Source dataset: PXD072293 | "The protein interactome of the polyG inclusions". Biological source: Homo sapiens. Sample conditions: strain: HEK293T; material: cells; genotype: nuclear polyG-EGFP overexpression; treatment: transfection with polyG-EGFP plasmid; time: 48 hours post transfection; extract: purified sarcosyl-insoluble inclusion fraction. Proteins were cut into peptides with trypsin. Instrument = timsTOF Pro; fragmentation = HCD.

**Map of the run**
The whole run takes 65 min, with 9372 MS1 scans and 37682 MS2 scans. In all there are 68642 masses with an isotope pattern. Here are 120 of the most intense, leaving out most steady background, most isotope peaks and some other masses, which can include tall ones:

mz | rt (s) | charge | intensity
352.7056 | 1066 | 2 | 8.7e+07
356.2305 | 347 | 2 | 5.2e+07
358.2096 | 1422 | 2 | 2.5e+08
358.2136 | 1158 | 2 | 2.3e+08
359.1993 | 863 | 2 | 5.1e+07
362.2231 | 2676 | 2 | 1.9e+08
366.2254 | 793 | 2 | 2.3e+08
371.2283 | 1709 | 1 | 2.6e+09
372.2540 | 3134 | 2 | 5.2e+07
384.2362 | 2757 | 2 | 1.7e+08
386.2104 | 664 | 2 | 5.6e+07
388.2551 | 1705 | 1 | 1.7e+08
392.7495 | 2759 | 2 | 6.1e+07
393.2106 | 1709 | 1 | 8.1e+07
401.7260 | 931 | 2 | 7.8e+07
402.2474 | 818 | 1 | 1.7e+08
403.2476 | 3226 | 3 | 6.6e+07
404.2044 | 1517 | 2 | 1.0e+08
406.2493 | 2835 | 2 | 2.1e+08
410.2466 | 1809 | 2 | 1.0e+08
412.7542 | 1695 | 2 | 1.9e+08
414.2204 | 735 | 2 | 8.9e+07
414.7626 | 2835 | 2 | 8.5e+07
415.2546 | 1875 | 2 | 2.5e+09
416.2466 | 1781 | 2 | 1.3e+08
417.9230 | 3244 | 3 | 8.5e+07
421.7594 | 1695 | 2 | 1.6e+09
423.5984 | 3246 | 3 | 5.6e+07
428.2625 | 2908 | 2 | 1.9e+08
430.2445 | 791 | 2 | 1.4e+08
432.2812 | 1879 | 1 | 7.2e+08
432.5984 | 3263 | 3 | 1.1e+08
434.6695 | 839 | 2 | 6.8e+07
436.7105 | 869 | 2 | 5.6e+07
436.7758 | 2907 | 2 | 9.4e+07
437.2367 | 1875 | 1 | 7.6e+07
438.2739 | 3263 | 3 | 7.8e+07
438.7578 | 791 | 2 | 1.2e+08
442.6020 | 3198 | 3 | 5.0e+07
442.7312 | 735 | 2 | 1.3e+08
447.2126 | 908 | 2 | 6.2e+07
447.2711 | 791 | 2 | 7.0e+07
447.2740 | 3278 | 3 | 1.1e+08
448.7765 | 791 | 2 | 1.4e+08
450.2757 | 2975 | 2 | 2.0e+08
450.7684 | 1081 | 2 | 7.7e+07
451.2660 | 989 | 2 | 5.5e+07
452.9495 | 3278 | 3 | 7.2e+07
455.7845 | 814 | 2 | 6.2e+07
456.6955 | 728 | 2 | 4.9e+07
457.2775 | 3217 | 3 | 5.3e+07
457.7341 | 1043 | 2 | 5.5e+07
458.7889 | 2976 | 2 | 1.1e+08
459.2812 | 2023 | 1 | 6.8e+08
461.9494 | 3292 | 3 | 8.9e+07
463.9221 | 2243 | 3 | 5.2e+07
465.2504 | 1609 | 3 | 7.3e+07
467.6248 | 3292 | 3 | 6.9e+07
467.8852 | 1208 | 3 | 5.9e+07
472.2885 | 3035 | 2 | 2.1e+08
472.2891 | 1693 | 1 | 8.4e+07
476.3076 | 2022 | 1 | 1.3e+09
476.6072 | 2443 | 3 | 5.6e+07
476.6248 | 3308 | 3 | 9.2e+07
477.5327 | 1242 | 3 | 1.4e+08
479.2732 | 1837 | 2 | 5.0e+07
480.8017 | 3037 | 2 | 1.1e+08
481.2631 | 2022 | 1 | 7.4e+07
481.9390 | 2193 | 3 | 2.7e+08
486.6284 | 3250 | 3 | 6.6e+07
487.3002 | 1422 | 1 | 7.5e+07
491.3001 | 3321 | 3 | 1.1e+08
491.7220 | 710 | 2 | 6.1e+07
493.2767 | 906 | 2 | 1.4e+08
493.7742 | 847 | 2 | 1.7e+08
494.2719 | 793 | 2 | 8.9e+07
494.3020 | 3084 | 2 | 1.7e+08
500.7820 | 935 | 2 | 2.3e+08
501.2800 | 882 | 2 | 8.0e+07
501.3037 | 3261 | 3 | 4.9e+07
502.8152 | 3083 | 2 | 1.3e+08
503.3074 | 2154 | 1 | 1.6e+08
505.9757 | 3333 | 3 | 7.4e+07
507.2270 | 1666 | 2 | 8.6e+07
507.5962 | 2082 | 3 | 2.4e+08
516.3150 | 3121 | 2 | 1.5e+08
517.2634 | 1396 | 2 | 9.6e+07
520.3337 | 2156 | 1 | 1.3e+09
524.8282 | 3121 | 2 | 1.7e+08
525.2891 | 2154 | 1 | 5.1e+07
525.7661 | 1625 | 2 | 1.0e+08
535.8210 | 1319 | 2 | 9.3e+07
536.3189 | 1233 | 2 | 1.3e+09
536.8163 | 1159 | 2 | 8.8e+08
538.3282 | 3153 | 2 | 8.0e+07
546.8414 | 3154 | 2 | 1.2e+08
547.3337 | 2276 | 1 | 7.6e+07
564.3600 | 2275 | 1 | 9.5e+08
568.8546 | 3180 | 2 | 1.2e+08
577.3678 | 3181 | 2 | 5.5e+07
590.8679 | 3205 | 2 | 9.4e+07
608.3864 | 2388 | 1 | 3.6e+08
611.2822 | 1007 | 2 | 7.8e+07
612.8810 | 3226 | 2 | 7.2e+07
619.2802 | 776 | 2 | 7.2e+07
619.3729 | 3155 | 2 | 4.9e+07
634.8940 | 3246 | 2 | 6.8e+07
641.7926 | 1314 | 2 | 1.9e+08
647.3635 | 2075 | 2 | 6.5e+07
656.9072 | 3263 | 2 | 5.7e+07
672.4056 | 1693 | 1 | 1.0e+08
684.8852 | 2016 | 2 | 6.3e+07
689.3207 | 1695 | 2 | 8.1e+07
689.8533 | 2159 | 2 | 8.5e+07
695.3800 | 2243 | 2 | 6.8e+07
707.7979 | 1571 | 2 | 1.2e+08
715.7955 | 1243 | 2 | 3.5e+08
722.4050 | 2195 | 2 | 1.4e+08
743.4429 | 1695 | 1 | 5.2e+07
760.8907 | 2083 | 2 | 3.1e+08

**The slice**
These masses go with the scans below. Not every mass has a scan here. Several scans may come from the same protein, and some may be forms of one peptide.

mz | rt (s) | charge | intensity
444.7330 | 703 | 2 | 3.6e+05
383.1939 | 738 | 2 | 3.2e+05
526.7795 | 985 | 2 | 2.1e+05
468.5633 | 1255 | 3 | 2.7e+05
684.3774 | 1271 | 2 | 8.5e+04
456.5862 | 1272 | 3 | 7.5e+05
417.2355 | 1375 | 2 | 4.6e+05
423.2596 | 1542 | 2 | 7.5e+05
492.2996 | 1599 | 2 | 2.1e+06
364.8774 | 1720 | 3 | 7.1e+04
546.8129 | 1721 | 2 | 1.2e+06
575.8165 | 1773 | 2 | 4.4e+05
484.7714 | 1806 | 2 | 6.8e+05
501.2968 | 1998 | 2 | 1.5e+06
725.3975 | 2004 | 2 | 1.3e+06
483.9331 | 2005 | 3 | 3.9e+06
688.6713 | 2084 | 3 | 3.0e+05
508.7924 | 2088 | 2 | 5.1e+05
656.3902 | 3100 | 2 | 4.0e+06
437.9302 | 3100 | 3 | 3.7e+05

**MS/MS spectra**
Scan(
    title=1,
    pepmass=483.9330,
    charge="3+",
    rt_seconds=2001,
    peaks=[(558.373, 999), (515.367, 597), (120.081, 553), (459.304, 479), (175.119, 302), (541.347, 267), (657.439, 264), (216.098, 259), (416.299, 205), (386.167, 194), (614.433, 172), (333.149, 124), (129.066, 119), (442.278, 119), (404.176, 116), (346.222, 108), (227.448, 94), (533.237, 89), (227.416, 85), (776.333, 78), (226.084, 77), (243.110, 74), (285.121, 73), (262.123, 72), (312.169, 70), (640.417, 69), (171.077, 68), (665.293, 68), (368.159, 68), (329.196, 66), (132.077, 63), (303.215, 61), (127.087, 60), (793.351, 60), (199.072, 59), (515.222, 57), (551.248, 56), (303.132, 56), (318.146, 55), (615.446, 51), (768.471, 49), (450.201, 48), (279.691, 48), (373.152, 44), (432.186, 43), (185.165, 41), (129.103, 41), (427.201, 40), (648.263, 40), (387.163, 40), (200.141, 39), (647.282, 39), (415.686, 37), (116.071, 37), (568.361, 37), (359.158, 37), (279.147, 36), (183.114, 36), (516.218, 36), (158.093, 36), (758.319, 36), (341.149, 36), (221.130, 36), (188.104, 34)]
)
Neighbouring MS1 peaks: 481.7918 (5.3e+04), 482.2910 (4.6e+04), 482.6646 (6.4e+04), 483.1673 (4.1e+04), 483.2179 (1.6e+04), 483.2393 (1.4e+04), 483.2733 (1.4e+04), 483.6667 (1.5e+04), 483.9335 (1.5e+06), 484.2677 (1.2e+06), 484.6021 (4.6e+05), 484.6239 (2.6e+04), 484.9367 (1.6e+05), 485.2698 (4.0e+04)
Ranked matches:
  TNSTFNQVVLK[Carbamyl]R, 0.90
Explained peaks:
120.081 → immonium F
158.093 → y1-NH3
175.119 → y1
188.104 → a2
199.072 → b2-NH3
216.098 → b2
243.110 → internal NQ
279.691 → y4^2
285.121 → b3-H2O
303.132 → b3
329.196 → y2-NH3
346.222 → y2
386.167 → b4-H2O
404.176 → b4
442.278 → y3-NH3
450.201 → internal NSTF
459.304 → y3
533.237 → b5-H2O
541.347 → y4-NH3
551.248 → b5
558.373 → y4
640.417 → y5-NH3
647.282 → b6-H2O
648.263 → b6-NH3
657.439 → y5
665.293 → b6
768.471 → y6-NH3
776.333 → b7-NH3
793.351 → b7

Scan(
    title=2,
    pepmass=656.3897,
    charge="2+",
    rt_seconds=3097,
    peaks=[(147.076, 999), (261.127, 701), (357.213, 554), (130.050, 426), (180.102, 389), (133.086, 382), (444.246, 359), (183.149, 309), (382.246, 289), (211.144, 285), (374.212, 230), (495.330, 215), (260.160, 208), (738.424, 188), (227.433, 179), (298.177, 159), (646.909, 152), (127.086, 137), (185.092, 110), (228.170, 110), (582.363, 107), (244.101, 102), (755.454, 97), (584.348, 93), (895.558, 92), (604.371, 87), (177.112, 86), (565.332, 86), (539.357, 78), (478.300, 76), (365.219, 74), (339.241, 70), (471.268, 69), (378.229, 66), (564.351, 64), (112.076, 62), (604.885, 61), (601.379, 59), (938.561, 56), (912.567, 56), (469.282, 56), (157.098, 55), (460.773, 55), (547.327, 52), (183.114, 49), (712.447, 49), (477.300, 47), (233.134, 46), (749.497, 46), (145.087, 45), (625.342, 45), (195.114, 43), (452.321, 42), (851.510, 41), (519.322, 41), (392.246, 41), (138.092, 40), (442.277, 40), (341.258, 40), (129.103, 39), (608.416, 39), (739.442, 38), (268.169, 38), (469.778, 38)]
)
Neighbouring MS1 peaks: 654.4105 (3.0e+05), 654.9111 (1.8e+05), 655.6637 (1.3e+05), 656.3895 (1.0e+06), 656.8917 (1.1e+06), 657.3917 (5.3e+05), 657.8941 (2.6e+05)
Ranked matches:
  IM[Oxidation]IPLK[Carbamyl]ISPLQ, 0.90
Explained peaks:
130.050 → y1-NH3
147.076 → y1
157.098 → internal SP-CO
183.149 → internal IP-CO
185.092 → internal SP
211.144 → internal IP
233.134 → a2
260.160 → y2
261.127 → b2
298.177 → internal ISP
357.213 → y3
374.212 → b3
378.229 → b6^2
382.246 → internal PLK[Carbamyl]
444.246 → y4
469.282 → b8-H2O^2
471.268 → b4
495.330 → internal IPLK[Carbamyl]
582.363 → internal PLK[Carbamyl]IS
584.348 → b5
738.424 → b6-NH3
755.454 → b6
851.510 → b7-NH3
938.561 → y8

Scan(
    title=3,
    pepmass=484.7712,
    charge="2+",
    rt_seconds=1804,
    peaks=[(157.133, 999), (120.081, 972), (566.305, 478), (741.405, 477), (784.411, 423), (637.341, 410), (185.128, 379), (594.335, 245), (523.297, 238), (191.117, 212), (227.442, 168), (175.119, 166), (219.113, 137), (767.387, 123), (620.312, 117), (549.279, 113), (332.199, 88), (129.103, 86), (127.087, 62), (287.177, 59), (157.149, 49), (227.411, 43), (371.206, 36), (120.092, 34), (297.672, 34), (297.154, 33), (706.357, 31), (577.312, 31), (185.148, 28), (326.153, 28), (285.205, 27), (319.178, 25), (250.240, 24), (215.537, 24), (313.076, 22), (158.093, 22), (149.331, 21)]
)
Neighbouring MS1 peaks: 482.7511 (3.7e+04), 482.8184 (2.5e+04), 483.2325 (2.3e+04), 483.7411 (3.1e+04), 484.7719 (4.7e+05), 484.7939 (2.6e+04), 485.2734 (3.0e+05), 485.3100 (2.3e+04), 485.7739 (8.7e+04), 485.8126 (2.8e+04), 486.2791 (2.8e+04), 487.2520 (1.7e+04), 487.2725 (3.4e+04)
Ranked matches:
  AIFAGYK[Carbamyl]R, 0.85
Explained peaks:
120.081 → immonium F
157.133 → a2
158.093 → y1-NH3
175.119 → y1
185.128 → b2
191.117 → internal FA-CO
219.113 → internal FA
319.178 → y5^2
332.199 → b3
549.279 → y4-NH3
566.305 → y4
620.312 → y5-NH3
637.341 → y5
767.387 → y6-NH3
784.411 → y6

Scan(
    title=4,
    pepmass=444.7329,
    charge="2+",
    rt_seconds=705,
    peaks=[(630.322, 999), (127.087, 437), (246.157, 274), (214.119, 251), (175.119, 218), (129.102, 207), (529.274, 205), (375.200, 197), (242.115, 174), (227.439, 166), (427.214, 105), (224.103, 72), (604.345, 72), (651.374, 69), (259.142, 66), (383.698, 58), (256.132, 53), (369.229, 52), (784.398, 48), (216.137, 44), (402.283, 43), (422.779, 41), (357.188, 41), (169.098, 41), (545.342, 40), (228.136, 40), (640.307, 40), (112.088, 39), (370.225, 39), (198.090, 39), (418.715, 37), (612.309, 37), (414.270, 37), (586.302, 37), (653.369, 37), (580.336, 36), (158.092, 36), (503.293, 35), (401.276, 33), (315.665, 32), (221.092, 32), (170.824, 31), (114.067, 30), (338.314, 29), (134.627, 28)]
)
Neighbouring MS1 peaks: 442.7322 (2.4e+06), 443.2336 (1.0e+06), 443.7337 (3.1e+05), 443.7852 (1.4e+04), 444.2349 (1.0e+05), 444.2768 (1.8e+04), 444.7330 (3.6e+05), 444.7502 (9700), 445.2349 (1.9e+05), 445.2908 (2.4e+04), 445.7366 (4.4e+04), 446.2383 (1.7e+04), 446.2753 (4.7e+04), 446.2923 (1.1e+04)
Ranked matches:
  KSSNPEAR, 0.98
Explained peaks:
112.088 → immonium R-NH3
158.092 → y1-NH3
175.119 → y1
216.137 → b2
246.157 → y2
357.188 → y3-H2O
375.200 → y3
586.302 → y5

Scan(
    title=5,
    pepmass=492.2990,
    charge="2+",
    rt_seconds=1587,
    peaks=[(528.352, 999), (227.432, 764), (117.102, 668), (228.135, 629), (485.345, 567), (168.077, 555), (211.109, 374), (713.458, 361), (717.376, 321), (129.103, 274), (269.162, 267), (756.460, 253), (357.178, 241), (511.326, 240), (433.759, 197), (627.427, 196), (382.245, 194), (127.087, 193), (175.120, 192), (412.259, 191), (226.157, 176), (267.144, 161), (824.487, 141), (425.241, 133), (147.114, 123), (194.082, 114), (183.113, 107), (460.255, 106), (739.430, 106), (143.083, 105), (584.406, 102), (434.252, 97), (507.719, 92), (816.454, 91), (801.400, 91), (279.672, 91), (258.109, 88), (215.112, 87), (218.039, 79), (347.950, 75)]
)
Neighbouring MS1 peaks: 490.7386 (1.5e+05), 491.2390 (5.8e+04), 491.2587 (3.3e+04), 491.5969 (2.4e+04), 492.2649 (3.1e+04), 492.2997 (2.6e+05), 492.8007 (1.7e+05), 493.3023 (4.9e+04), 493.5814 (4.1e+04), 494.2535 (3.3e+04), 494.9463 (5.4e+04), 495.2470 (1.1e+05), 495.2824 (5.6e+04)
Ranked matches:
  VQEVPK[Carbamyl]LK, 0.90
Explained peaks:
129.103 → y1-H2O
147.114 → y1
211.109 → b2-NH3
228.135 → b2
357.178 → b3
382.245 → internal PK[Carbamyl]L
433.759 → y7-H2O^2
434.252 → y7-NH3^2
511.326 → y4-NH3
528.352 → y4
627.427 → y5
739.430 → y6-NH3
756.460 → y6

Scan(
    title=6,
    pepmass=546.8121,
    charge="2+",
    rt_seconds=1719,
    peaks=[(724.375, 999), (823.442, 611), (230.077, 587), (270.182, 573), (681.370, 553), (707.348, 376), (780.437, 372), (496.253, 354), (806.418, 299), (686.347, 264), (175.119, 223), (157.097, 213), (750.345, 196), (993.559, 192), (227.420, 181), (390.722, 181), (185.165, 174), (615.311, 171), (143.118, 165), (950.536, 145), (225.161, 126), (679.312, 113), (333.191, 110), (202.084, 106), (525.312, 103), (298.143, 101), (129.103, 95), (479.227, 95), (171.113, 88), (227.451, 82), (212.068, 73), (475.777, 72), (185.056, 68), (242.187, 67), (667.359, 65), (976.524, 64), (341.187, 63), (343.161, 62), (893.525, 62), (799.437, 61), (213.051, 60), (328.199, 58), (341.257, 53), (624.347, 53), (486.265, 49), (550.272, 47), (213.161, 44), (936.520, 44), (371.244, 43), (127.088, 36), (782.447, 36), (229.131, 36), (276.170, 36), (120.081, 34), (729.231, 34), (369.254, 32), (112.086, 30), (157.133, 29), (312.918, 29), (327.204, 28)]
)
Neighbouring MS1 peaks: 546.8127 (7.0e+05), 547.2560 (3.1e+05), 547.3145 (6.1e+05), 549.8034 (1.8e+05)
Ranked matches:
  VGIVGK[Carbamyl]YGTR, 0.90
Explained peaks:
112.086 → immonium R-NH3
129.103 → a2
143.118 → internal GI-CO
157.097 → b2
171.113 → internal GI
175.119 → y1
185.165 → internal IV-CO
213.161 → internal IV
229.131 → internal GK[Carbamyl]
242.187 → a3
270.182 → b3
276.170 → y2
327.204 → internal GIVG
328.199 → internal VGK[Carbamyl]
333.191 → y3
341.257 → a4
369.254 → b4
479.227 → y4-NH3
496.253 → y4
667.359 → y5
707.348 → y6-NH3
724.375 → y6
799.437 → b8-H2O
806.418 → y7-NH3
823.442 → y7
936.520 → y8
976.524 → y9-NH3
993.559 → y9

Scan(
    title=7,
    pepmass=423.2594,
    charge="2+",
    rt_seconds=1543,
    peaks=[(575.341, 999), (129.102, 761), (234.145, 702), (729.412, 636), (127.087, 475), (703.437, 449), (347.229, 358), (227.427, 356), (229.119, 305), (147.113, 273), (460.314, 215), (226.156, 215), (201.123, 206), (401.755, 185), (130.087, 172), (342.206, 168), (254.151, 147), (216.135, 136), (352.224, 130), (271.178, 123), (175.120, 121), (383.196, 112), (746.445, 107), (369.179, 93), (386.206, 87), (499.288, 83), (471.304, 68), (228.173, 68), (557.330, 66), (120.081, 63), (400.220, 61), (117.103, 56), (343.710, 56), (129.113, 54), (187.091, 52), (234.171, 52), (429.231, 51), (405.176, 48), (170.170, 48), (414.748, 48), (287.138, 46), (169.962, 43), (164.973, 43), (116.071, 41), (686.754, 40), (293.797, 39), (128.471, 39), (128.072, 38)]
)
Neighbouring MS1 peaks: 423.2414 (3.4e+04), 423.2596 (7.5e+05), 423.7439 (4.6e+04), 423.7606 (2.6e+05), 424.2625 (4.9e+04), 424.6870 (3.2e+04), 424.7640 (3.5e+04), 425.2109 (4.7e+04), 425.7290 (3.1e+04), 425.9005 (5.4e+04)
Ranked matches:
  VK[Carbamyl]DILSK, 0.65
  [Carbamyl]-VKDILSK, 0.20
The peaks do not settle the modification site.
Explained peaks, assuming the first:
129.102 → y1-H2O
130.087 → y1-NH3
147.113 → y1
201.123 → internal LS
216.135 → y2-H2O
229.119 → internal DI
234.145 → y2
254.151 → b2-NH3
271.178 → b2
342.206 → internal DIL
347.229 → y3
369.179 → b3-NH3
386.206 → b3
400.220 → internal K[Carbamyl]DI
414.748 → precursor-NH3^2
460.314 → y4
499.288 → b4
557.330 → y5-H2O
575.341 → y5
729.412 → y6-NH3
746.445 → y6

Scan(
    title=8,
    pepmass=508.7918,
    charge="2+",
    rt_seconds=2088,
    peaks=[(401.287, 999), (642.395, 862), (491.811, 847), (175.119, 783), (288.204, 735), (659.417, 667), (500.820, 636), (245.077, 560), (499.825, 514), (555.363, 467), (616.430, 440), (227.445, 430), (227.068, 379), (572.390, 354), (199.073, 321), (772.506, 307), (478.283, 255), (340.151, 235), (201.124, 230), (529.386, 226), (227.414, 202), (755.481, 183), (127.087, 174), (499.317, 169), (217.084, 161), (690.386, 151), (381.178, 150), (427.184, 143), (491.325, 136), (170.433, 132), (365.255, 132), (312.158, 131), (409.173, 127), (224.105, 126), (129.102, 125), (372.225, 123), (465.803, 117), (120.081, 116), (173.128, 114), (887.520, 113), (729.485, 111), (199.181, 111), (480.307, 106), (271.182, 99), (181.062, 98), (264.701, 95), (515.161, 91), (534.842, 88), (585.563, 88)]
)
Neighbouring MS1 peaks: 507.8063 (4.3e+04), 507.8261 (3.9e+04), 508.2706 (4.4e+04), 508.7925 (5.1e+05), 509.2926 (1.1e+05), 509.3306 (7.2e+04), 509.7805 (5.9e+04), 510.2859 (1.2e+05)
Ranked matches:
  EDLSK[Carbamyl]IIR, 0.90
Explained peaks:
173.128 → internal LS-CO
175.119 → y1
201.124 → internal LS
217.084 → a2
227.068 → b2-H2O
245.077 → b2
288.204 → y2
340.151 → b3-H2O
372.225 → internal LSK[Carbamyl]
401.287 → y3
427.184 → b4-H2O
555.363 → y4-NH3
572.390 → y4
642.395 → y5-NH3
659.417 → y5
755.481 → y6-NH3
772.506 → y6
887.520 → y7

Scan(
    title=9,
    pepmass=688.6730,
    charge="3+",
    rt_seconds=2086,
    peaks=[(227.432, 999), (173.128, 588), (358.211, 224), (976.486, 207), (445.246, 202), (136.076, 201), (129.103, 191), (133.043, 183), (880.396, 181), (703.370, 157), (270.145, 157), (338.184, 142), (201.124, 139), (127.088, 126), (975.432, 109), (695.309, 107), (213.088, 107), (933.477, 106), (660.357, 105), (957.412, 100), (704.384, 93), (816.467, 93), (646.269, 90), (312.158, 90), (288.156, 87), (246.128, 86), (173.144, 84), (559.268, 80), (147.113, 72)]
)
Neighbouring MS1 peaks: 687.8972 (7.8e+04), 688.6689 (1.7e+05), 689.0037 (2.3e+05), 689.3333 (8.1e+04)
Ranked matches:
  ETVSEESNVLC[Carbamidomethyl]LSK[Carbamyl]SPNK, 0.40
Explained peaks:
129.103 → y1-H2O
133.043 → immonium C(cam)
147.113 → y1
213.088 → b2-H2O
270.145 → internal TVS-H2O
288.156 → internal TVS
312.158 → b3-H2O
358.211 → y3
445.246 → y4
703.370 → y6
816.467 → y7
957.412 → b9-H2O
975.432 → b9
976.486 → y8

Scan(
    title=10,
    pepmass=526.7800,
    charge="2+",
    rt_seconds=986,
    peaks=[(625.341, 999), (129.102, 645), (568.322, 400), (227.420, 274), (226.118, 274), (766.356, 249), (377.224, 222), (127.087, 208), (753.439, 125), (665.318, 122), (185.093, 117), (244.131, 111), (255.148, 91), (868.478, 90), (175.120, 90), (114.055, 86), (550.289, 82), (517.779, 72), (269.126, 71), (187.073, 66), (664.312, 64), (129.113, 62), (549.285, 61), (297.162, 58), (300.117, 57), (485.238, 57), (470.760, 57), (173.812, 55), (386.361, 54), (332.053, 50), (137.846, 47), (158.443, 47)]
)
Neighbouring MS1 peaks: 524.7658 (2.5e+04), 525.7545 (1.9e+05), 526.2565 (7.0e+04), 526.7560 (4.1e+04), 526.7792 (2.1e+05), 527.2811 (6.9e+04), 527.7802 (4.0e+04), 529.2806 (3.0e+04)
Ranked matches:
  [Acetyl]-AADKGPAAGPR, 0.99
Explained peaks:
114.055 → b1
129.113 → immonium R
175.120 → y1
185.093 → b2
187.073 → internal AD
226.118 → internal GPA
244.131 → internal DK
255.148 → y2-NH3
300.117 → b3
377.224 → y8^2
485.238 → b5
517.779 → precursor-H2O^2
568.322 → y6
625.341 → y7
753.439 → y8
868.478 → y9

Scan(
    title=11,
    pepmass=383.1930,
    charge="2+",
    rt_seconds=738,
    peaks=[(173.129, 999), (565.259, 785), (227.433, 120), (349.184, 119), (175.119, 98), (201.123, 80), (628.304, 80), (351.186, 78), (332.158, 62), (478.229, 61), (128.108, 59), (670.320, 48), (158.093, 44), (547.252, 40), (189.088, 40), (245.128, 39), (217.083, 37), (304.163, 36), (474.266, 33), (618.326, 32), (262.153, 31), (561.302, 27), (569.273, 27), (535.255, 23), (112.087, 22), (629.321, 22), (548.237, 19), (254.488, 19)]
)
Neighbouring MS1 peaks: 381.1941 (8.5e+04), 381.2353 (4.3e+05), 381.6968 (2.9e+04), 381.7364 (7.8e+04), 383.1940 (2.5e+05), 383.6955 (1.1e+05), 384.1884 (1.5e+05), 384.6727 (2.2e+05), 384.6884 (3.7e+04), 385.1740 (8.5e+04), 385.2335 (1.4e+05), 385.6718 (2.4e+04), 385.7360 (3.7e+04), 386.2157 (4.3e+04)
Ranked matches:
  SISESSR, 0.98
Explained peaks:
112.087 → immonium R-NH3
158.093 → y1-NH3
173.129 → a2
175.119 → y1
189.088 → internal SE-CO
201.123 → b2
217.083 → internal SE
245.128 → y2-NH3
262.153 → y2
332.158 → y3-NH3
349.184 → y3
478.229 → y4
547.252 → y5-H2O
548.237 → y5-NH3
565.259 → y5

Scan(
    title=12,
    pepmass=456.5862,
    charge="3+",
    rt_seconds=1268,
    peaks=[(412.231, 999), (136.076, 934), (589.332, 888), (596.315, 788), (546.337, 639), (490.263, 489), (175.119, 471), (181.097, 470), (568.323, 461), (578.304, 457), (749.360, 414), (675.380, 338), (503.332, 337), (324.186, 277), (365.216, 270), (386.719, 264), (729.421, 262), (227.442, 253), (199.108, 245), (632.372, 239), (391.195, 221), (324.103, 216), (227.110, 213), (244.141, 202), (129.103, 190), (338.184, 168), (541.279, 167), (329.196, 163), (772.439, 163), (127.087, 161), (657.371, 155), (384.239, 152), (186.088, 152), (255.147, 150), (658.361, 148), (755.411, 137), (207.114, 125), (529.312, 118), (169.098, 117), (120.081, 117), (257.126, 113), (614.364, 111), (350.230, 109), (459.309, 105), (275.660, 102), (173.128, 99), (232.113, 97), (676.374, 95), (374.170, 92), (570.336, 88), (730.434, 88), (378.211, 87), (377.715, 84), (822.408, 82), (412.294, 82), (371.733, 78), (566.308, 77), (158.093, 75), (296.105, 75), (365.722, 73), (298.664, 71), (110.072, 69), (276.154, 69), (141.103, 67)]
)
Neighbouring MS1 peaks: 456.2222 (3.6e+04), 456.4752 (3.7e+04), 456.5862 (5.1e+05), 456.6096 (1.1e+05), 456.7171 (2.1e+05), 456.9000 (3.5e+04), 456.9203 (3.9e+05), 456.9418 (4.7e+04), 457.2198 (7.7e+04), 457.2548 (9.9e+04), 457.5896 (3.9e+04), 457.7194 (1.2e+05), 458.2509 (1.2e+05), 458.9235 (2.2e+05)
Ranked matches:
  SRPAPSPESIK[Carbamyl]R, 0.90
Explained peaks:
141.103 → internal PA-CO
158.093 → y1-NH3
169.098 → internal PA
175.119 → y1
227.110 → b2-NH3
244.141 → b2
255.147 → b5^2
298.664 → b6^2
329.196 → y2-NH3
338.184 → b7-H2O^2
377.715 → y6-H2O^2
378.211 → y6-NH3^2
384.239 → a4
386.719 → y6^2
412.231 → b4
459.309 → y3
529.312 → y4-NH3
546.337 → y4
568.323 → a6
578.304 → b6-H2O
596.315 → b6
657.371 → y5-H2O
658.361 → y5-NH3
675.380 → y5
755.411 → y6-NH3
772.439 → y6
822.408 → b8

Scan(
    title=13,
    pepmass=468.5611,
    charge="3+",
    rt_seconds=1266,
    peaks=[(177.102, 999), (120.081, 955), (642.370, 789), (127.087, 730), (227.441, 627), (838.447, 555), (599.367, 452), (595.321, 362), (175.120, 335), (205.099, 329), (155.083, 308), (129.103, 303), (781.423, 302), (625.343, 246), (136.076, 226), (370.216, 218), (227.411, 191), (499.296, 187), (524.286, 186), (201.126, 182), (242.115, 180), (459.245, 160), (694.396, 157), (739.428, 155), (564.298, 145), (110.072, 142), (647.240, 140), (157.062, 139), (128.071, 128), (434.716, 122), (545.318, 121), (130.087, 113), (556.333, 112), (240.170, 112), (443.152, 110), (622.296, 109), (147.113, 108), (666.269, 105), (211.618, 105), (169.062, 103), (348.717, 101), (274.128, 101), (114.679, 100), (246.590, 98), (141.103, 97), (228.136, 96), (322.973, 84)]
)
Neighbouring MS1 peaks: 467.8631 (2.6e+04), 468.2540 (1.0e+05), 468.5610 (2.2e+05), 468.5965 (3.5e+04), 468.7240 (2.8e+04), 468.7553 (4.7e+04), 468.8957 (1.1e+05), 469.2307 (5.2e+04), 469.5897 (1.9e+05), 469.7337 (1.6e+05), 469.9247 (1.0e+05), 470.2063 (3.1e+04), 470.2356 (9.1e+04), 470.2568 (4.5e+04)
Ranked matches:
  GFSDSGGGPPAK[Carbamyl]QR, 0.40
Explained peaks:
120.081 → immonium F
175.120 → y1
177.102 → a2
205.099 → b2
370.216 → y6^2
545.318 → y4
625.343 → y5-NH3
642.370 → y5
647.240 → b8-H2O
739.428 → y6

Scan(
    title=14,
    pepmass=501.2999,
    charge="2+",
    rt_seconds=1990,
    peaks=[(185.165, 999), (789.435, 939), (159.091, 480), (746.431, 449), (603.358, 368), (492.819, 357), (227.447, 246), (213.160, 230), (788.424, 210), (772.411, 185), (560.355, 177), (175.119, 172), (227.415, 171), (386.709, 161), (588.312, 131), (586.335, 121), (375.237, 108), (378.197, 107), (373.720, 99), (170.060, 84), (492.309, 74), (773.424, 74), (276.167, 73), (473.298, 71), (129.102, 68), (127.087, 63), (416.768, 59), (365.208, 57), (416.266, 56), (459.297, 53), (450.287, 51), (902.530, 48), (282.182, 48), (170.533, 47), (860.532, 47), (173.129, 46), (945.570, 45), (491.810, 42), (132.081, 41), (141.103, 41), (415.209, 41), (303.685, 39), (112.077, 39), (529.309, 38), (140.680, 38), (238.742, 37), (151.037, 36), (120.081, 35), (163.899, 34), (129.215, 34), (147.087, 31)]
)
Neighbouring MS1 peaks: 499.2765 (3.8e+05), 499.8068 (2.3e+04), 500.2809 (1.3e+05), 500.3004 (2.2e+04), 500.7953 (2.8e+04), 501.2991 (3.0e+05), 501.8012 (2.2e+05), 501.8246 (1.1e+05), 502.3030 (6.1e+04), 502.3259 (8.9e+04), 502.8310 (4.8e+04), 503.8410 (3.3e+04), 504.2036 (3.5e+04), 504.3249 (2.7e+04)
Ranked matches:
  VIWGK[Carbamyl]VTR, 0.90
Explained peaks:
159.091 → immonium W
175.119 → y1
185.165 → a2
213.160 → b2
276.167 → y2
375.237 → y3
386.709 → y6-NH3^2
415.209 → internal WGK[Carbamyl]
529.309 → y4-NH3
586.335 → y5-NH3
603.358 → y5
772.411 → y6-NH3
789.435 → y6
902.530 → y7

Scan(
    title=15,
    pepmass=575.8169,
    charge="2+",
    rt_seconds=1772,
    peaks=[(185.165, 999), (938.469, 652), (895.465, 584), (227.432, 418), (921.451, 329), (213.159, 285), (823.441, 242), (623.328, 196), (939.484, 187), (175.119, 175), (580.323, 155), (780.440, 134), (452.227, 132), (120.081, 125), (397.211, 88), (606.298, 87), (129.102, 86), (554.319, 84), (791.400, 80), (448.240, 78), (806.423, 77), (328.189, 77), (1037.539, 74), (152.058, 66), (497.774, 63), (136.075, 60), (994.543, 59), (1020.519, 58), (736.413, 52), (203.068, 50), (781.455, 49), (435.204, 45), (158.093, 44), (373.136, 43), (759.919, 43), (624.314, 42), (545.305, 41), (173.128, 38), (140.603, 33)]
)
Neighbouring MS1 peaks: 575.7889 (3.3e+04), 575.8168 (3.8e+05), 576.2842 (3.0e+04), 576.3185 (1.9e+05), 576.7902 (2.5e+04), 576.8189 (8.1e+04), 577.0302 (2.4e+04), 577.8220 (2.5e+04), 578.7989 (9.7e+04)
Ranked matches:
  LVDSIK[Carbamyl]NYR, 0.90
Explained peaks:
136.075 → immonium Y
158.093 → y1-NH3
175.119 → y1
185.165 → a2
203.068 → internal DS
213.159 → b2
328.189 → b3
397.211 → b4-H2O
435.204 → y3-NH3
452.227 → y3
606.298 → y4-NH3
623.328 → y4
736.413 → y5
806.423 → y6-NH3
823.441 → y6
921.451 → y7-NH3
938.469 → y7
1020.519 → y8-NH3
1037.539 → y8

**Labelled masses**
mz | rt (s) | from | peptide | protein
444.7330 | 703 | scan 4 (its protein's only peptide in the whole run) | KSSNPEAR | ERCC6L (rests on one peptide)
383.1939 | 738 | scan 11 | SISESSR | PNN (or a close relative)
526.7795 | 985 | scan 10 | [Acetyl]-AADKGPAAGPR | DDX54
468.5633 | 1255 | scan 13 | GFSDSGGGPPAK[Carbamyl]QR (only a guess) | PNN, if the peptide is right
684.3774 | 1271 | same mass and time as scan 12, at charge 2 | SRPAPSPESIK[Carbamyl]R | DDX54
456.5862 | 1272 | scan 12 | SRPAPSPESIK[Carbamyl]R | DDX54
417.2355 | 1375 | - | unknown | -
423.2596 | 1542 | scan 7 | VK[Carbamyl]DILSK (site uncertain) | FAM98B
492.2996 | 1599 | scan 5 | VQEVPK[Carbamyl]LK | RPL18
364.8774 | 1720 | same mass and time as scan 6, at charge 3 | VGIVGK[Carbamyl]YGTR | RPL37A
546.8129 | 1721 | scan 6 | VGIVGK[Carbamyl]YGTR | RPL37A
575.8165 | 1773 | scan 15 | LVDSIK[Carbamyl]NYR | DDX54
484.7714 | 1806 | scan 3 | AIFAGYK[Carbamyl]R | RPL35A
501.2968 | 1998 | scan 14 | VIWGK[Carbamyl]VTR | RPL35A
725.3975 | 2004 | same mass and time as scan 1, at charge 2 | TNSTFNQVVLK[Carbamyl]R | RPL18
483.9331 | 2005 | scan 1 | TNSTFNQVVLK[Carbamyl]R | RPL18
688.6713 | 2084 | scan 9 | ETVSEESNVLC[Carbamidomethyl]LSK[Carbamyl]SPNK (only a guess) | EEF2, if the peptide is right
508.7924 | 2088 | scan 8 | EDLSK[Carbamyl]IIR | FAM98B
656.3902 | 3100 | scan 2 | IM[Oxidation]IPLK[Carbamyl]ISPLQ | NIPSNAP1
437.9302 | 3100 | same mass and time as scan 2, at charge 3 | IM[Oxidation]IPLK[Carbamyl]ISPLQ | NIPSNAP1

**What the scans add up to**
- Scans 1 and 5: 2 peptides of Large ribosomal subunit protein eL18 (RPL18, Q07020). These scans cover residues 39-50 and 92-99 of its 188 residues.
- Scans 3 and 14: 2 peptides of Large ribosomal subunit protein eL33 (RPL35A, P18077). These scans cover residues 9-16 and 69-76 of its 110 residues.
- Scans 7 and 8: 2 peptides of Protein FAM98B (FAM98B, Q52LJ0). These scans cover residues 178-184 and 276-283 of its 433 residues.
- Scans 10, 12 and 15: 3 peptides of ATP-dependent RNA helicase DDX54 (DDX54, Q8TDD1). These scans cover residues 2-12, 522-533 and 562-570 of its 881 residues.